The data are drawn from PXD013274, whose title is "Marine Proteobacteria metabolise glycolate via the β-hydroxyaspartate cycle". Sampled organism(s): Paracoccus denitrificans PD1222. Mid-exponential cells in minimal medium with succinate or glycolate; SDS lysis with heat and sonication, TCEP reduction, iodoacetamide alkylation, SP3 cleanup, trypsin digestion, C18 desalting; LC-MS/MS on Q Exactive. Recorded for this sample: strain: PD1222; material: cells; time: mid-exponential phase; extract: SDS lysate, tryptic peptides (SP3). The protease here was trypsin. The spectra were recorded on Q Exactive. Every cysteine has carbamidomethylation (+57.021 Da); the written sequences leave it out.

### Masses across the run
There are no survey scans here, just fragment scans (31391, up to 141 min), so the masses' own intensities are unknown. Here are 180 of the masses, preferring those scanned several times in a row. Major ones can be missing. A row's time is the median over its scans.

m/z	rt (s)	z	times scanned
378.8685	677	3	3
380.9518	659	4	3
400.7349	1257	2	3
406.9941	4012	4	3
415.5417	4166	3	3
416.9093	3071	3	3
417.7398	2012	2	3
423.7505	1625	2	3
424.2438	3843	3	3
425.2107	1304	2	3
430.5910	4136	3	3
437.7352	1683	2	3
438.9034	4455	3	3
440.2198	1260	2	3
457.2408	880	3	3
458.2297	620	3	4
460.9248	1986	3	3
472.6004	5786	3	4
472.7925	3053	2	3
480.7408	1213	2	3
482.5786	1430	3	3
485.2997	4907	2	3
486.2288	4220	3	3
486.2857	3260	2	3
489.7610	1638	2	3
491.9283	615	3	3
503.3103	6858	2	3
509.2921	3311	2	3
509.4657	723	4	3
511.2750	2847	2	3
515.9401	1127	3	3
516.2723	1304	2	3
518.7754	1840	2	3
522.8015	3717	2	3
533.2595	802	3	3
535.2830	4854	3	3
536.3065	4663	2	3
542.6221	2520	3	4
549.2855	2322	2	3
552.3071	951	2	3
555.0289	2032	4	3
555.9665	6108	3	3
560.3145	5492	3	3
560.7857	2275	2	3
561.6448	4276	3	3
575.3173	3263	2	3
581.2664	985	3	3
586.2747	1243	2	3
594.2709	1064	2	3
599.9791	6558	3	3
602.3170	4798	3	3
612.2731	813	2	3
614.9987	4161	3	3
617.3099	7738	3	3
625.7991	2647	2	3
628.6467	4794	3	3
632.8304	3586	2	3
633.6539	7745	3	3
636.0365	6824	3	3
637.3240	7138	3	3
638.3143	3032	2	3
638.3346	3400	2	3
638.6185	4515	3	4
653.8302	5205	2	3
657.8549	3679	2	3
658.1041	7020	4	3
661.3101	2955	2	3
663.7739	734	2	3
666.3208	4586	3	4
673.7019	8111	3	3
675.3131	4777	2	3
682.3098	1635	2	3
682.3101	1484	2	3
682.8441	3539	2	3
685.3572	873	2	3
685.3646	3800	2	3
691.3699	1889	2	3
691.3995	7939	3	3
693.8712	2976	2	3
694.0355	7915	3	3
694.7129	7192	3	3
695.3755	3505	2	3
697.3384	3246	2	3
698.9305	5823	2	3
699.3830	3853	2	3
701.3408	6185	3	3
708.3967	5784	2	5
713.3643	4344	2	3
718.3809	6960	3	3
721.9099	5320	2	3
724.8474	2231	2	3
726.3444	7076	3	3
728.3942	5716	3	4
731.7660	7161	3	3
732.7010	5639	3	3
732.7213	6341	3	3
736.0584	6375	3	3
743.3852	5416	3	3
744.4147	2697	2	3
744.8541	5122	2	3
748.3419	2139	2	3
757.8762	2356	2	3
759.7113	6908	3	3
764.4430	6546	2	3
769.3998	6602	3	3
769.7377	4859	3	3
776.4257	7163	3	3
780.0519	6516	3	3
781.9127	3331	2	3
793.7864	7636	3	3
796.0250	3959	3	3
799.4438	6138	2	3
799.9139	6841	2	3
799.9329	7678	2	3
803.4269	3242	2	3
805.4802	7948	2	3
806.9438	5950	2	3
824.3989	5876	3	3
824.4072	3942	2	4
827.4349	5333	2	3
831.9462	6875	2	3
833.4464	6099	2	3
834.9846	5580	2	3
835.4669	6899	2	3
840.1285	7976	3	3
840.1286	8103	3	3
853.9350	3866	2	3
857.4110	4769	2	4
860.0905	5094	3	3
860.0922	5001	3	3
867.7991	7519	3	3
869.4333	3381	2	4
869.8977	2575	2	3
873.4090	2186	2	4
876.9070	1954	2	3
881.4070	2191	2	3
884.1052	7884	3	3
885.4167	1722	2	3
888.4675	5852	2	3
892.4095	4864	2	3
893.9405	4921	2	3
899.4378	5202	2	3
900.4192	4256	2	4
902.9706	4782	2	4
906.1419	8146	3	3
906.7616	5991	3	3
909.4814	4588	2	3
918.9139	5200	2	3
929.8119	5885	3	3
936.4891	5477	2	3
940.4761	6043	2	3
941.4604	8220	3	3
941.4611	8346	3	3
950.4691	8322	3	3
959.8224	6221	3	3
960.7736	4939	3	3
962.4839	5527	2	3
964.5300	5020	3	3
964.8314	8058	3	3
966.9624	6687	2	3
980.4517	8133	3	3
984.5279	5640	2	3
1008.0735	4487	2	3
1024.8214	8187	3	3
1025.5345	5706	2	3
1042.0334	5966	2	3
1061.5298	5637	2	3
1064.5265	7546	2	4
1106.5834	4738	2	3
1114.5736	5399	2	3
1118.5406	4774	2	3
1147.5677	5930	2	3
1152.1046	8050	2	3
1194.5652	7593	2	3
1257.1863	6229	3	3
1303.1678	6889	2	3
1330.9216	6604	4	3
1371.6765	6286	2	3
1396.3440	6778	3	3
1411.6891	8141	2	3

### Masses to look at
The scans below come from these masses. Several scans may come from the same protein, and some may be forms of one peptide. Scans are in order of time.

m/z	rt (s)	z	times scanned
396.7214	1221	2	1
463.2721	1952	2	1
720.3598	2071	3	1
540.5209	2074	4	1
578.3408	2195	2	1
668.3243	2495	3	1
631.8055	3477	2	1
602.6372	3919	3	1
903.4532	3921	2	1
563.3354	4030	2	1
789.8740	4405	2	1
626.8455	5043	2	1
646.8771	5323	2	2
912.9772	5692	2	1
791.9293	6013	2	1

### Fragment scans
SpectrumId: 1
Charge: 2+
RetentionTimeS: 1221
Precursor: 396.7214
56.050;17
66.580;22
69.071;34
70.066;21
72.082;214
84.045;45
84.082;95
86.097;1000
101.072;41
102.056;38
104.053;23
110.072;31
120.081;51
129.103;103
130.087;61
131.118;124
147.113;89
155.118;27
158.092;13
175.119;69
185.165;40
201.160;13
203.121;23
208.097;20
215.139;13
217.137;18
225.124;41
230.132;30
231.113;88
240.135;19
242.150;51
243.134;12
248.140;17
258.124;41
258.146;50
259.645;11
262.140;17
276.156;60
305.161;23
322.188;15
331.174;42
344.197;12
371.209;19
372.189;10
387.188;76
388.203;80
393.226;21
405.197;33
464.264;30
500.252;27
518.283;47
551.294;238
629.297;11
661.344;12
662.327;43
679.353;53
Suggested sequence: IQSAAFR
Posterior probability: 99%
Marked peaks: 175.119 y(1), 322.188 y(2), 393.226 y(3), 464.264 y(4), 551.294 y(5), 679.353 y(6), 242.150 b(2), 158.092 y(1)-NH3, 305.161 y(2)-NH3, 661.344 y(6)-H2O, 662.327 y(6)-NH3, 331.174 y(6)-H2O^2+, 225.124 b(2)-NH3, 84.045 Q-NH3 immonium, 86.097 L/I immonium, 101.072 Q immonium, 120.081 F immonium

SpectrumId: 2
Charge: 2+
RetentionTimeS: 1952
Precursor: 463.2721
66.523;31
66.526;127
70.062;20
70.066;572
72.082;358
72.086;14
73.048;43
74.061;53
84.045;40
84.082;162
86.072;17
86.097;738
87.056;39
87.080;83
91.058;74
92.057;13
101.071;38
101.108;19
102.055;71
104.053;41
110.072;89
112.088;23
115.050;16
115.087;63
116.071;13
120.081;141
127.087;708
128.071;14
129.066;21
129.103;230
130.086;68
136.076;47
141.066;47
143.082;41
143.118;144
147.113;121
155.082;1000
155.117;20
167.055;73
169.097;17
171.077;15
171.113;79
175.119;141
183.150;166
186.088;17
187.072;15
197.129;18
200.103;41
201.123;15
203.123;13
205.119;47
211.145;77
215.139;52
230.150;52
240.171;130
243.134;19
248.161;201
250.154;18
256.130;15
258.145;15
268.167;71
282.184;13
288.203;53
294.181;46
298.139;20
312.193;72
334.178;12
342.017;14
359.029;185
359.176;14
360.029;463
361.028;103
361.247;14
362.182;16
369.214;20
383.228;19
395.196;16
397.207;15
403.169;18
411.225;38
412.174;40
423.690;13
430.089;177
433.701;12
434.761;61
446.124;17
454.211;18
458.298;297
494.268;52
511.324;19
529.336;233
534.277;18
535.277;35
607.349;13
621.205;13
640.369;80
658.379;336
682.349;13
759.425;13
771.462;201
Suggested sequence: GPIEAPITK
Posterior probability: 99%
Marked peaks: 147.113 y(1), 248.161 y(2), 361.247 y(3), 458.298 y(4), 529.336 y(5), 658.379 y(6), 771.462 y(7), 434.761 y(8)^2+, 155.082 b(2), 268.167 b(3), 397.207 b(4), 129.103 y(1)-H2O, 130.086 y(1)-NH3, 230.150 y(2)-H2O, 511.324 y(5)-H2O, 640.369 y(6)-H2O, 250.154 b(3)-H2O, 127.087 a(2), 240.171 a(3), 369.214 a(4), 169.097 int AP, 183.150 int PI-CO, 197.129 int IT-H2O, 211.145 int PI, 215.139 int IT, 243.134 int IE, 282.184 int API, 294.181 int PIT-H2O, 298.139 int EAP, 312.193 int PIT, 383.228 int APIT, 411.225 int PIEA, 70.066 P immonium, 74.061 T immonium, 84.045 E-H2O immonium, 84.082 K-NH3 immonium, 86.097 L/I immonium, 101.108 K immonium, 102.055 E immonium

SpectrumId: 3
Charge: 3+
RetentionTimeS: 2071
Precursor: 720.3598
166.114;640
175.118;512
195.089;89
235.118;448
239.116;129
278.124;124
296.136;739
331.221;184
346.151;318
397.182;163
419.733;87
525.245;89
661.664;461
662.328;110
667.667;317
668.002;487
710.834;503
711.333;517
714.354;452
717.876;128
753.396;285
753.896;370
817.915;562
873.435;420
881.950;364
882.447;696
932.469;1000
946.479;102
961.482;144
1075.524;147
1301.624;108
Suggested sequence: TGHTQEAGYGLVGSAVQGDRR
Posterior probability: 90%
Marked peaks: 175.118 y(1), 331.221 y(2), 166.114 y(2)^2+, 717.876 y(14)^2+, 753.396 y(15)^2+, 817.915 y(16)^2+, 881.950 y(17)^2+, 932.469 y(18)^2+, 667.667 y(19)^3+, 296.136 b(3), 397.182 b(4), 525.245 b(5), 873.435 y(17)-NH3^2+, 278.124 b(3)-H2O, 714.354 parent-H2O^3+, 195.089 int GH, 239.116 int HT, 668.002 y(19)^3+ 13C, 753.896 y(15)^2+ 13C, 882.447 y(17)^2+ 13C

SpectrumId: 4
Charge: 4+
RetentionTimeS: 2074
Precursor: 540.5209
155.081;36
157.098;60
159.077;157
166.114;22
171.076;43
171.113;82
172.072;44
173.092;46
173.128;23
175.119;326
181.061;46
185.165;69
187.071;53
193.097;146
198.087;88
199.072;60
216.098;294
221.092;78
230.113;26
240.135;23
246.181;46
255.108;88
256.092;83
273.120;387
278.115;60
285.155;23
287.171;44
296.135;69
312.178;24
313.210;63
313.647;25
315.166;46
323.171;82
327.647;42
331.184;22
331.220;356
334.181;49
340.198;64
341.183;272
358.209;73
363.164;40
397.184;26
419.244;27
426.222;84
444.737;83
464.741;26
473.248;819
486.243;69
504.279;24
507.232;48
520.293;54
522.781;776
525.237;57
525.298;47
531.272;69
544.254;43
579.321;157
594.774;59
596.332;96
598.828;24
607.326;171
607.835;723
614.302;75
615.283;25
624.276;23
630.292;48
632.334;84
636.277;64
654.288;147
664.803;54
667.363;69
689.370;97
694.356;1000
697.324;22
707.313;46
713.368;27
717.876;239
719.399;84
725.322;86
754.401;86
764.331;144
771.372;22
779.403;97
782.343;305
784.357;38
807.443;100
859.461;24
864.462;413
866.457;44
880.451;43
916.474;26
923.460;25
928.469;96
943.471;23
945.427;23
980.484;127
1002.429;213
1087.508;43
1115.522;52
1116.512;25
Same neutral mass as scan 3, at another charge and at about the same time. The peaks in common include scan 3's b(3), b(4), b(5), y(1), y(2), y(2)^2+ and y(14)^2+.
Suggested sequence: TGHTQEAGYGLVGSAVQGDRR
Posterior probability: 99%
Marked peaks: 175.119 y(1), 331.220 y(2), 166.114 y(2)^2+, 444.737 y(8)^2+, 473.248 y(9)^2+, 522.781 y(10)^2+, 579.321 y(11)^2+, 607.835 y(12)^2+, 689.370 y(13)^2+, 717.876 y(14)^2+, 159.077 b(2), 296.135 b(3), 397.184 b(4), 525.237 b(5), 654.288 b(6), 327.647 b(6)^2+, 725.322 b(7), 363.164 b(7)^2+, 782.343 b(8), 1002.429 b(10), 1115.522 b(11), 313.210 y(2)-H2O, 486.243 y(4)-NH3, 614.302 y(5)-NH3, 713.368 y(6)-NH3, 928.469 y(9)-NH3, 598.828 y(12)-H2O^2+, 923.460 y(18)-H2O^2+, 507.232 b(5)-H2O, 636.277 b(6)-H2O, 707.313 b(7)-H2O, 764.331 b(8)-H2O, 697.324 a(7), 157.098 int VG, 171.113 int GL, 193.097 int GY-CO, 198.087 int GSA-H2O, 216.098 int GSA, 221.092 int GY, 230.113 int TQ, 278.115 int GYG, 285.155 int VQG, 315.166 int VGSA

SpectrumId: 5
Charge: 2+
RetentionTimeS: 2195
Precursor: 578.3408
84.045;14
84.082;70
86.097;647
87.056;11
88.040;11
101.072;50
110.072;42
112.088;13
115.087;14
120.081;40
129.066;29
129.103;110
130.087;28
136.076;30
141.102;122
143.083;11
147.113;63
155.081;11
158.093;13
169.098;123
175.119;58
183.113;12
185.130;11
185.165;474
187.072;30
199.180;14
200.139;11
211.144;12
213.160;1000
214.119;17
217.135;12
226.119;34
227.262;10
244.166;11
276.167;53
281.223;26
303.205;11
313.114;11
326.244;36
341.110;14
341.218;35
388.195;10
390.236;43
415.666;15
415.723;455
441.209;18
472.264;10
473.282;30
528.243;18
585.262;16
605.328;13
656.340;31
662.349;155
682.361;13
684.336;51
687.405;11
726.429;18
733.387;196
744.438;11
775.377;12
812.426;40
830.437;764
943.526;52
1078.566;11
Suggested sequence: VLIPAGSQSGVK
Posterior probability: 99%
Marked peaks: 147.113 y(1), 303.205 y(3), 390.236 y(4), 605.328 y(6), 662.349 y(7), 733.387 y(8), 830.437 y(9), 415.723 y(9)^2+, 943.526 y(10), 472.264 y(10)^2+, 213.160 b(2), 326.244 b(3), 129.103 y(1)-H2O, 130.087 y(1)-NH3, 812.426 y(9)-H2O, 185.165 a(2), 129.066 int AG, 141.102 int PA-CO, 169.098 int PA, 211.144 int IP, 226.119 int PAG, 441.209 int PAGSQ, 528.243 int PAGSQS, 84.045 Q-NH3 immonium, 84.082 K-NH3 immonium, 86.097 L/I immonium, 101.072 Q immonium

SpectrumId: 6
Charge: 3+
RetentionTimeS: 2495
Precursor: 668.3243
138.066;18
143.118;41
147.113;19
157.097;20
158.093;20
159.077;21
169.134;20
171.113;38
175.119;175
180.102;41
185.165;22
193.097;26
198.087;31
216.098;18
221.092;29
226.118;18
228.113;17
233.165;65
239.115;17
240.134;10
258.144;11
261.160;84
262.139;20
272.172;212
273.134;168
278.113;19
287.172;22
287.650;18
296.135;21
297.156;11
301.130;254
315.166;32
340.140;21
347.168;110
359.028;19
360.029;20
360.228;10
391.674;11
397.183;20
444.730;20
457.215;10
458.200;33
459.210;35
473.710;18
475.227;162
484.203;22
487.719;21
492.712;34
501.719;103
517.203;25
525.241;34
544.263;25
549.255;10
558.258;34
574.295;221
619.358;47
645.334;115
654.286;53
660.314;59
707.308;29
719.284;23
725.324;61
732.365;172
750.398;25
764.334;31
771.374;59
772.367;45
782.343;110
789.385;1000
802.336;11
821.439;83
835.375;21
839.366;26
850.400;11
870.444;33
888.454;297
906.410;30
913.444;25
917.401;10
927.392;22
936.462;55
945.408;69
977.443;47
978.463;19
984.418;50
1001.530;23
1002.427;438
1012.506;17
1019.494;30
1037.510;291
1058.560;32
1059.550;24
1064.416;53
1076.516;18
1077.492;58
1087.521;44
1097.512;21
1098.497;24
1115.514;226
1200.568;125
Against scan 4, this peptide measures about 156.10 Da lighter. Recurring here: that scan's b(4), b(5), b(6), b(7), b(8), b(10), b(11) and y(1). Shifted by that mass, divided by the ion's charge: scan 4's y(10)^2+ to 444.730 (y(9)^2+ here).
Suggested sequence: TGHTQEAGYGLVGSAVQGDR
Posterior probability: 99%
Marked peaks: 175.119 y(1), 347.168 y(3), 475.227 y(4), 574.295 y(5), 287.650 y(5)^2+, 645.334 y(6), 732.365 y(7), 789.385 y(8), 888.454 y(9), 444.730 y(9)^2+, 1001.530 y(10), 1058.560 y(11), 159.077 b(2), 296.135 b(3), 397.183 b(4), 525.241 b(5), 654.286 b(6), 725.324 b(7), 782.343 b(8), 391.674 b(8)^2+, 945.408 b(9), 1002.427 b(10), 501.719 b(10)^2+, 1115.514 b(11), 558.258 b(11)^2+, 158.093 y(1)-NH3, 457.215 y(4)-H2O, 458.200 y(4)-NH3, 771.374 y(8)-H2O, 772.367 y(8)-NH3, 870.444 y(9)-H2O, 707.308 b(7)-H2O, 764.334 b(8)-H2O, 927.392 b(9)-H2O, 984.418 b(10)-H2O, 492.712 b(10)-H2O^2+, 1097.512 b(11)-H2O, 1098.497 b(11)-NH3, 549.255 b(11)-H2O^2+, 906.410 b(19)-NH3^2+, 1087.521 a(11), 143.118 int GL-CO, 157.097 int VG, 171.113 int GL, 193.097 int GY-CO, 198.087 int GSA-H2O, 216.098 int GSA, 221.092 int GY, 239.115 int HT, 240.134 int SAV-H2O, 258.144 int SAV, 278.113 int GYG, 315.166 int VGSA
Probable second peptide in the scan: HYTDAMPLYAR, 2+, precursor 669.32. Ions: 301.130 b(2), 517.203 b(4), 619.358 y(5), 719.284 b(6), 750.398 y(6), 821.439 y(7), 936.462 y(8), 1037.510 y(9), 1200.568 y(10)

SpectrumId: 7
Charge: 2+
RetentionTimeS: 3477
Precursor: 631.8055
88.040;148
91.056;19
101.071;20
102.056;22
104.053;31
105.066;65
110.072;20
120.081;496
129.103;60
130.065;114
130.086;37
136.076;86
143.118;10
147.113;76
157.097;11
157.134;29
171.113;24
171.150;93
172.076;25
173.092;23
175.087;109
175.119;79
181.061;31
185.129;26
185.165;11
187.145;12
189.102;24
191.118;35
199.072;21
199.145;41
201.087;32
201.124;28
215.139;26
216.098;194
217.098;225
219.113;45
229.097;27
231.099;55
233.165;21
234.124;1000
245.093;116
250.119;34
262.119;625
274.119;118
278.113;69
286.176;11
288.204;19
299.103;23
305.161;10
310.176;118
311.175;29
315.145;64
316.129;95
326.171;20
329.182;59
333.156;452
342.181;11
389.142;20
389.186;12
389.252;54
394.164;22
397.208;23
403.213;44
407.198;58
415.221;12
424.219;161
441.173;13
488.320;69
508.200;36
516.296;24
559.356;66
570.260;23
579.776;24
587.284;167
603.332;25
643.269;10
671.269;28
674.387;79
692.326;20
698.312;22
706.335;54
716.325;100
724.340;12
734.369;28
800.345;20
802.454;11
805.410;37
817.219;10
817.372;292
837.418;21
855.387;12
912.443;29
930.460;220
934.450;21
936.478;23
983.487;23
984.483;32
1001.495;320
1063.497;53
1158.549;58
Suggested sequence: NFALTEYNYK
Posterior probability: 99%
Marked peaks: 147.113 y(1), 310.176 y(2), 424.219 y(3), 587.284 y(4), 716.325 y(5), 817.372 y(6), 930.460 y(7), 1001.495 y(8), 262.119 b(2), 333.156 b(3), 129.103 y(1)-H2O, 130.086 y(1)-NH3, 570.260 y(4)-NH3, 698.312 y(5)-H2O, 800.345 y(6)-NH3, 912.443 y(7)-H2O, 983.487 y(8)-H2O, 245.093 b(2)-NH3, 315.145 b(3)-H2O, 316.129 b(3)-NH3, 234.124 a(2), 305.161 a(3), 157.134 int AL-CO, 185.129 int AL, 187.145 int LT-CO, 191.118 int FA-CO, 215.139 int LT, 219.113 int FA, 231.099 int TE, 250.119 int YN-CO, 278.113 int YN, 286.176 int ALT, 394.164 int TEY, 415.221 int ALTE, 508.200 int TEYN, 102.056 E immonium, 120.081 F immonium, 136.076 Y immonium
Probable second peptide in the scan: SQIFSTAEDNQNAVTIR, 3+, precursor 631.98. Ions: 175.119 y(1), 216.098 b(2), 288.204 y(2), 329.182 b(3), 389.252 y(3), 488.320 y(4), 559.356 y(5)

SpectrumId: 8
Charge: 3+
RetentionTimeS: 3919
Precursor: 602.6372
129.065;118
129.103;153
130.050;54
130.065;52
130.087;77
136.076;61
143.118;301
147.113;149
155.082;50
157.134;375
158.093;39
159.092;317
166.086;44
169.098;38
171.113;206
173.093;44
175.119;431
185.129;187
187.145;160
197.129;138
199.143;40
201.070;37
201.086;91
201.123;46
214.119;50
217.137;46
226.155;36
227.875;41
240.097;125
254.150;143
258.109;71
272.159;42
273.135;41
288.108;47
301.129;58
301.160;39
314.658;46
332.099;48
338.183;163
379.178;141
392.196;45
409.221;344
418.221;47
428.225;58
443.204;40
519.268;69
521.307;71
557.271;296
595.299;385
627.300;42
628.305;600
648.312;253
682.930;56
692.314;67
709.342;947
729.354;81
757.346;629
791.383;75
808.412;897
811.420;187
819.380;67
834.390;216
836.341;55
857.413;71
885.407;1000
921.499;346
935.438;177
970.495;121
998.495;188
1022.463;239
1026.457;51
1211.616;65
Suggested sequence: ARAEEAEQIVNWAYR
Posterior probability: 99%
Marked peaks: 175.119 y(1), 338.183 y(2), 409.221 y(3), 595.299 y(4), 709.342 y(5), 808.412 y(6), 921.499 y(7), 428.225 b(4), 557.271 b(5), 628.305 b(6), 314.658 b(6)^2+, 757.346 b(7), 379.178 b(7)^2+, 885.407 b(8), 443.204 b(8)^2+, 998.495 b(9), 158.093 y(1)-NH3, 392.196 y(3)-NH3, 692.314 y(5)-NH3, 791.383 y(6)-NH3, 729.354 a(7), 857.413 a(8), 970.495 a(9), 173.093 int AE-CO, 201.086 int AE, 214.119 int VN, 240.097 int EQ-H2O, 258.109 int EQ, 273.135 int NW-CO, 301.129 int NW, 136.076 Y immonium, 159.092 W immonium

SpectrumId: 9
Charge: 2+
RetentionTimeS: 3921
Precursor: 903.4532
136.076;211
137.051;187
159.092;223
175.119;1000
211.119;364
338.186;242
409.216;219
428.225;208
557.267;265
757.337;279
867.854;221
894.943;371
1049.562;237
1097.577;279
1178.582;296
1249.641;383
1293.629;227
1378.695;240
The same neutral mass as scan 8, in a different charge state and at about the same time. Shared peaks include scan 8's b(4), b(5), b(7), y(1), y(2) and y(3).
Suggested sequence: ARAEEAEQIVNWAYR
Posterior probability: 99%
Marked peaks: 175.119 y(1), 338.186 y(2), 409.216 y(3), 1049.562 y(8), 1178.582 y(9), 1249.641 y(10), 1378.695 y(11), 428.225 b(4), 557.267 b(5), 757.337 b(7), 1097.577 b(10), 211.119 b(2)-NH3, 894.943 parent-NH3^2+, 136.076 Y immonium, 159.092 W immonium

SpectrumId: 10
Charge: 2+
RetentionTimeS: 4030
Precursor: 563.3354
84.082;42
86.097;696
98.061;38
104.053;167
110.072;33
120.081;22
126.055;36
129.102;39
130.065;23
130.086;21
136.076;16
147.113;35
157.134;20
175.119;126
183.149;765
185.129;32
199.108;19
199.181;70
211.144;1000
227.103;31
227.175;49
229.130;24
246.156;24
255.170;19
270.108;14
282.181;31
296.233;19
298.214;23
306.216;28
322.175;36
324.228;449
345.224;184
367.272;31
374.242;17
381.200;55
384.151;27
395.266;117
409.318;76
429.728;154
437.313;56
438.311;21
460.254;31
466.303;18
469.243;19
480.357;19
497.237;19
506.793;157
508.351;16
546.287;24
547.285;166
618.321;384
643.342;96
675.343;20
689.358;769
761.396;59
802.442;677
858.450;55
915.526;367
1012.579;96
Suggested sequence: LPLLAASDVAR
Posterior probability: 99%
Marked peaks: 175.119 y(1), 246.156 y(2), 345.224 y(3), 460.254 y(4), 547.285 y(5), 618.321 y(6), 689.358 y(7), 802.442 y(8), 915.526 y(9), 1012.579 y(10), 506.793 y(10)^2+, 211.144 b(2), 324.228 b(3), 437.313 b(4), 508.351 b(5), 229.130 y(2)-NH3, 306.216 b(3)-H2O, 183.149 a(2), 296.233 a(3), 409.318 a(4), 480.357 a(5), 157.134 int LA-CO, 185.129 int LA, 199.181 int LL-CO, 227.175 int LL, 298.214 int LLA, 395.266 int PLLA, 466.303 int PLLAA, 86.097 L/I immonium

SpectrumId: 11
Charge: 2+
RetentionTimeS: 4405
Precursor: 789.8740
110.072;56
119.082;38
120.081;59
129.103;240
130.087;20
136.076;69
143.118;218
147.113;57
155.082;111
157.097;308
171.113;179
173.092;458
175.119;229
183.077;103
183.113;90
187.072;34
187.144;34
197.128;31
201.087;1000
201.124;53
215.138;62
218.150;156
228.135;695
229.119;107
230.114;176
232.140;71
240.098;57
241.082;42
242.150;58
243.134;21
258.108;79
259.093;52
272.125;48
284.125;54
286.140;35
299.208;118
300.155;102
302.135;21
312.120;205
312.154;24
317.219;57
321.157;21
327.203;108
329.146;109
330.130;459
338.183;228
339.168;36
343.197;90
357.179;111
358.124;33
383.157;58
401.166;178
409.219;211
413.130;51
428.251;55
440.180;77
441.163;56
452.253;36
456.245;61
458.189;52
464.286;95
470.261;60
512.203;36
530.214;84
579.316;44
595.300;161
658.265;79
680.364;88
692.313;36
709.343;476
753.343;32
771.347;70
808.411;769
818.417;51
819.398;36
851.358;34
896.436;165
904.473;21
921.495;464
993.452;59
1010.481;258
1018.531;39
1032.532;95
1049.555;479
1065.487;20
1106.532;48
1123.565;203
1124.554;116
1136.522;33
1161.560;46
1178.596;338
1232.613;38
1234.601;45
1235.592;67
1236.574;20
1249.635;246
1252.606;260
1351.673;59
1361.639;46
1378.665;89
Against scan 8, this peptide measures about 227.16 Da lighter. Shared peaks include scan 8's y(1), y(2), y(3), y(4), y(5), y(6) and y(7). Shifted by that mass: that scan's b(8) to 658.265 (b(6) here), b(9) to 771.347 (b(7) here).
Suggested sequence: AEEAEQIVNWAYR
Posterior probability: 90%
Marked peaks: 175.119 y(1), 338.183 y(2), 409.219 y(3), 595.300 y(4), 709.343 y(5), 808.411 y(6), 921.495 y(7), 1049.555 y(8), 1178.596 y(9), 1249.635 y(10), 1378.665 y(11), 201.087 b(2), 330.130 b(3), 401.166 b(4), 530.214 b(5), 658.265 b(6), 771.347 b(7), 321.157 y(2)-NH3, 692.313 y(5)-NH3, 904.473 y(7)-NH3, 1032.532 y(8)-NH3, 1161.560 y(9)-NH3, 1232.613 y(10)-NH3, 1361.639 y(11)-NH3, 183.077 b(2)-H2O, 312.120 b(3)-H2O, 383.157 b(4)-H2O, 512.203 b(5)-H2O, 753.343 b(7)-H2O, 173.092 a(2), 302.135 a(3), 230.114 int EQ-CO, 240.098 int EQ-H2O, 241.082 int EE-H2O, 242.150 int QI, 258.108 int EQ, 259.093 int EE, 327.203 int IVN, 329.146 int AEQ, 458.189 int EAEQ, 470.261 int EQIV, 136.076 Y immonium

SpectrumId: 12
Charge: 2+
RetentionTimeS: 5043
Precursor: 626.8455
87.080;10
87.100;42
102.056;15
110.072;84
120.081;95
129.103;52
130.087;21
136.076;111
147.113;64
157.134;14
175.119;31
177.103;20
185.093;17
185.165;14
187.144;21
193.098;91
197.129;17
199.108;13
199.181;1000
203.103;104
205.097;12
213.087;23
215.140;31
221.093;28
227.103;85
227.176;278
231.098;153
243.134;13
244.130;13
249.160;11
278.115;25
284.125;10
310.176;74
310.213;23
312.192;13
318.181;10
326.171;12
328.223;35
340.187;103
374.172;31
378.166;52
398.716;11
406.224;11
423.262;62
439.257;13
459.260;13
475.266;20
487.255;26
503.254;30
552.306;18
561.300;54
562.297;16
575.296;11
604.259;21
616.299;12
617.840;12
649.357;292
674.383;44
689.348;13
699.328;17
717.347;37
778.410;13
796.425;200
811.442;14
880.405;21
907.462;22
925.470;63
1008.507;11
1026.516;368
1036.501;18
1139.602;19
Suggested sequence: LITEFPELYK
Posterior probability: 99%
Marked peaks: 147.113 y(1), 310.176 y(2), 423.262 y(3), 552.306 y(4), 649.357 y(5), 796.425 y(6), 398.716 y(6)^2+, 925.470 y(7), 1026.516 y(8), 1139.602 y(9), 227.176 b(2), 328.223 b(3), 129.103 y(1)-H2O, 130.087 y(1)-NH3, 778.410 y(6)-H2O, 907.462 y(7)-H2O, 1008.507 y(8)-H2O, 561.300 y(9)-H2O^2+, 310.213 b(3)-H2O, 439.257 b(4)-H2O, 199.181 a(2), 617.840 parent-H2O^2+, 187.144 int IT-CO, 197.129 int IT-H2O, 199.108 int PE-CO, 203.103 int TE-CO, 213.087 int TE-H2O, 215.140 int IT, 227.103 int PE, 231.098 int TE, 243.134 int EL, 340.187 int PEL, 374.172 int EFP, 378.166 int TEF, 487.255 int FPEL, 503.254 int PELY, 102.056 E immonium, 120.081 F immonium, 136.076 Y immonium

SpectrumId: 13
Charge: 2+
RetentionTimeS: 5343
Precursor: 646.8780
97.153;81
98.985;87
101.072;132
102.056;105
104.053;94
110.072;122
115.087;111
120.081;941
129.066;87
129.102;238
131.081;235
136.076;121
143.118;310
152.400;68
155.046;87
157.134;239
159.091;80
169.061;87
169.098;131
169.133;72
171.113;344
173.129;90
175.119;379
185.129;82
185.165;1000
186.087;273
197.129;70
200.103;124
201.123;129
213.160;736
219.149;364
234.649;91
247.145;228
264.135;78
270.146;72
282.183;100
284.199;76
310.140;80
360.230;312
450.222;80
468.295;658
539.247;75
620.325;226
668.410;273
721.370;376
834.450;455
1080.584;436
Suggested sequence: IVFVITGLSSEK
Posterior probability: 99%
Marked peaks: 450.222 y(4), 620.325 y(6), 721.370 y(7), 834.450 y(8), 1080.584 y(10), 213.160 b(2), 360.230 b(3), 129.102 y(1)-H2O, 185.165 a(2), 143.118 int GL-CO, 171.113 int GL, 173.129 int LS-CO, 201.123 int LS, 219.149 int VF-CO, 247.145 int VF, 102.056 E immonium, 120.081 F immonium

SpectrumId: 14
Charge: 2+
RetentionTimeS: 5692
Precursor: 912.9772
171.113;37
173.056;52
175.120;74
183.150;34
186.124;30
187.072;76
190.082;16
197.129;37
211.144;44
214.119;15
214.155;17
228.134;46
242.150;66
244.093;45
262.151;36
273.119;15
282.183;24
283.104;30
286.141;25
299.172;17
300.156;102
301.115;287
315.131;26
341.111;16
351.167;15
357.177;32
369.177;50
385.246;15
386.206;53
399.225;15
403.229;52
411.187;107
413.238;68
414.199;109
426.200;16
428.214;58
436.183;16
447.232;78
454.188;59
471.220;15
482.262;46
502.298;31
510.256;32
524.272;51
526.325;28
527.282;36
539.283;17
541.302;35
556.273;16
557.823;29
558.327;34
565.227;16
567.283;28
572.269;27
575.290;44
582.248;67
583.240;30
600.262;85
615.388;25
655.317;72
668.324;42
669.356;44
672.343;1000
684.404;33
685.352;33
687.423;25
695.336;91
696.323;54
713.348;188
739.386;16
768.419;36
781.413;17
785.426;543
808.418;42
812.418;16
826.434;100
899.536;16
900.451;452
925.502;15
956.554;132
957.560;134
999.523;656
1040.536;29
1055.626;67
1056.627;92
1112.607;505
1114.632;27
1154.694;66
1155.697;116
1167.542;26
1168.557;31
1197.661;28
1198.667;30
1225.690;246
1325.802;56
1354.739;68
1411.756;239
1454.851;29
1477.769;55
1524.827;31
Suggested sequence: GDQLGELIVDIPGAGQSR
Posterior probability: 99%
Marked peaks: 175.120 y(1), 262.151 y(2), 447.232 y(4), 575.290 y(6), 672.343 y(7), 785.426 y(8), 900.451 y(9), 999.523 y(10), 1112.607 y(11), 1225.690 y(12), 1354.739 y(13), 1411.756 y(14), 1524.827 y(15), 173.056 b(2), 301.115 b(3), 414.199 b(4), 471.220 b(5), 600.262 b(6), 713.348 b(7), 826.434 b(8), 925.502 b(9), 1040.536 b(10), 655.317 y(7)-NH3, 669.356 y(13)-NH3^2+, 283.104 b(3)-H2O, 582.248 b(6)-H2O, 583.240 b(6)-NH3, 695.336 b(7)-H2O, 696.323 b(7)-NH3, 808.418 b(8)-H2O, 273.119 a(3), 386.206 a(4), 572.269 a(6), 685.352 a(7), 171.113 int LG, 183.150 int IP-CO, 187.072 int GE, 211.144 int IP, 214.155 int QL-CO, 242.150 int QL, 244.093 int DQ, 299.172 int QLG, 300.156 int LGE, 357.177 int DQL, 413.238 int LGEL, 428.214 int QLGE

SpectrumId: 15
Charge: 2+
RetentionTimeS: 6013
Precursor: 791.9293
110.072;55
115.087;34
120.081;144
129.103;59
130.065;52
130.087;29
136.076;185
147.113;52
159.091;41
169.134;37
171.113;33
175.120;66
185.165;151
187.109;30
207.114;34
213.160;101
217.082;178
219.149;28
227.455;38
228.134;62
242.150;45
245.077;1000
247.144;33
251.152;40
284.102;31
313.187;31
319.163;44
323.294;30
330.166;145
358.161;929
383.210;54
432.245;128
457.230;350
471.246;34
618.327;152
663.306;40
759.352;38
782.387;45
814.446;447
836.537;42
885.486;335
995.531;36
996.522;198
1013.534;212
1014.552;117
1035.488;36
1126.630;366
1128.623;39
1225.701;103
Suggested sequence: DEIVIQAPVWLGDK
Posterior probability: 99%
Marked peaks: 147.113 y(1), 319.163 y(3), 432.245 y(4), 618.327 y(5), 814.446 y(7), 885.486 y(8), 1013.534 y(9), 1126.630 y(10), 1225.701 y(11), 245.077 b(2), 358.161 b(3), 457.230 b(4), 129.103 y(1)-H2O, 130.087 y(1)-NH3, 995.531 y(9)-H2O, 996.522 y(9)-NH3, 217.082 a(2), 330.166 a(3), 171.113 int LG, 185.165 int IV-CO, 213.160 int IV, 242.150 int IQ, 313.187 int IQA, 383.210 int PVW, 159.091 W immonium

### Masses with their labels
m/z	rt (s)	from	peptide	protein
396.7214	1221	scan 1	IQSAAFR	serine-type D-Ala-D-Ala carboxypeptidase (A1B3Z1)
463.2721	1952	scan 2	GPIEAPITK	serine-type D-Ala-D-Ala carboxypeptidase (A1B3Z1)
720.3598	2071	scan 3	TGHTQEAGYGLVGSAVQGDRR	serine-type D-Ala-D-Ala carboxypeptidase (A1B3Z1)
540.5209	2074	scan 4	TGHTQEAGYGLVGSAVQGDRR	serine-type D-Ala-D-Ala carboxypeptidase (A1B3Z1)
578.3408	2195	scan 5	VLIPAGSQSGVK	serine-type D-Ala-D-Ala carboxypeptidase (A1B3Z1)
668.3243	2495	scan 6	TGHTQEAGYGLVGSAVQGDR	serine-type D-Ala-D-Ala carboxypeptidase (A1B3Z1)
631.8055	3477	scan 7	NFALTEYNYK	serine-type D-Ala-D-Ala carboxypeptidase (A1B3Z1)
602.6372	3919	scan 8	ARAEEAEQIVNWAYR	serine-type D-Ala-D-Ala carboxypeptidase (A1B3Z1)
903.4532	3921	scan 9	ARAEEAEQIVNWAYR	serine-type D-Ala-D-Ala carboxypeptidase (A1B3Z1)
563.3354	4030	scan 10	LPLLAASDVAR	serine-type D-Ala-D-Ala carboxypeptidase (A1B3Z1)
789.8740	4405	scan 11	AEEAEQIVNWAYR	serine-type D-Ala-D-Ala carboxypeptidase (A1B3Z1)
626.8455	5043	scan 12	LITEFPELYK	serine-type D-Ala-D-Ala carboxypeptidase (A1B3Z1)
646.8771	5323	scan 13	IVFVITGLSSEK	serine-type D-Ala-D-Ala carboxypeptidase (A1B3Z1)
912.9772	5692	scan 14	GDQLGELIVDIPGAGQSR	serine-type D-Ala-D-Ala carboxypeptidase (A1B3Z1)
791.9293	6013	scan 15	DEIVIQAPVWLGDK	serine-type D-Ala-D-Ala carboxypeptidase (A1B3Z1)

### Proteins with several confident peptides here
- Scans 1, 2, 3, 4, 5, 6, 7, 8, 9, 10, 11, 12, 13, 14 and 15: 13 peptides of serine-type D-Ala-D-Ala carboxypeptidase (Pden_2143, A1B3Z1). These scans cover residues 175-194, 222-269, 280-293, 306-317, 324-361 and 368-374 of its 385 residues.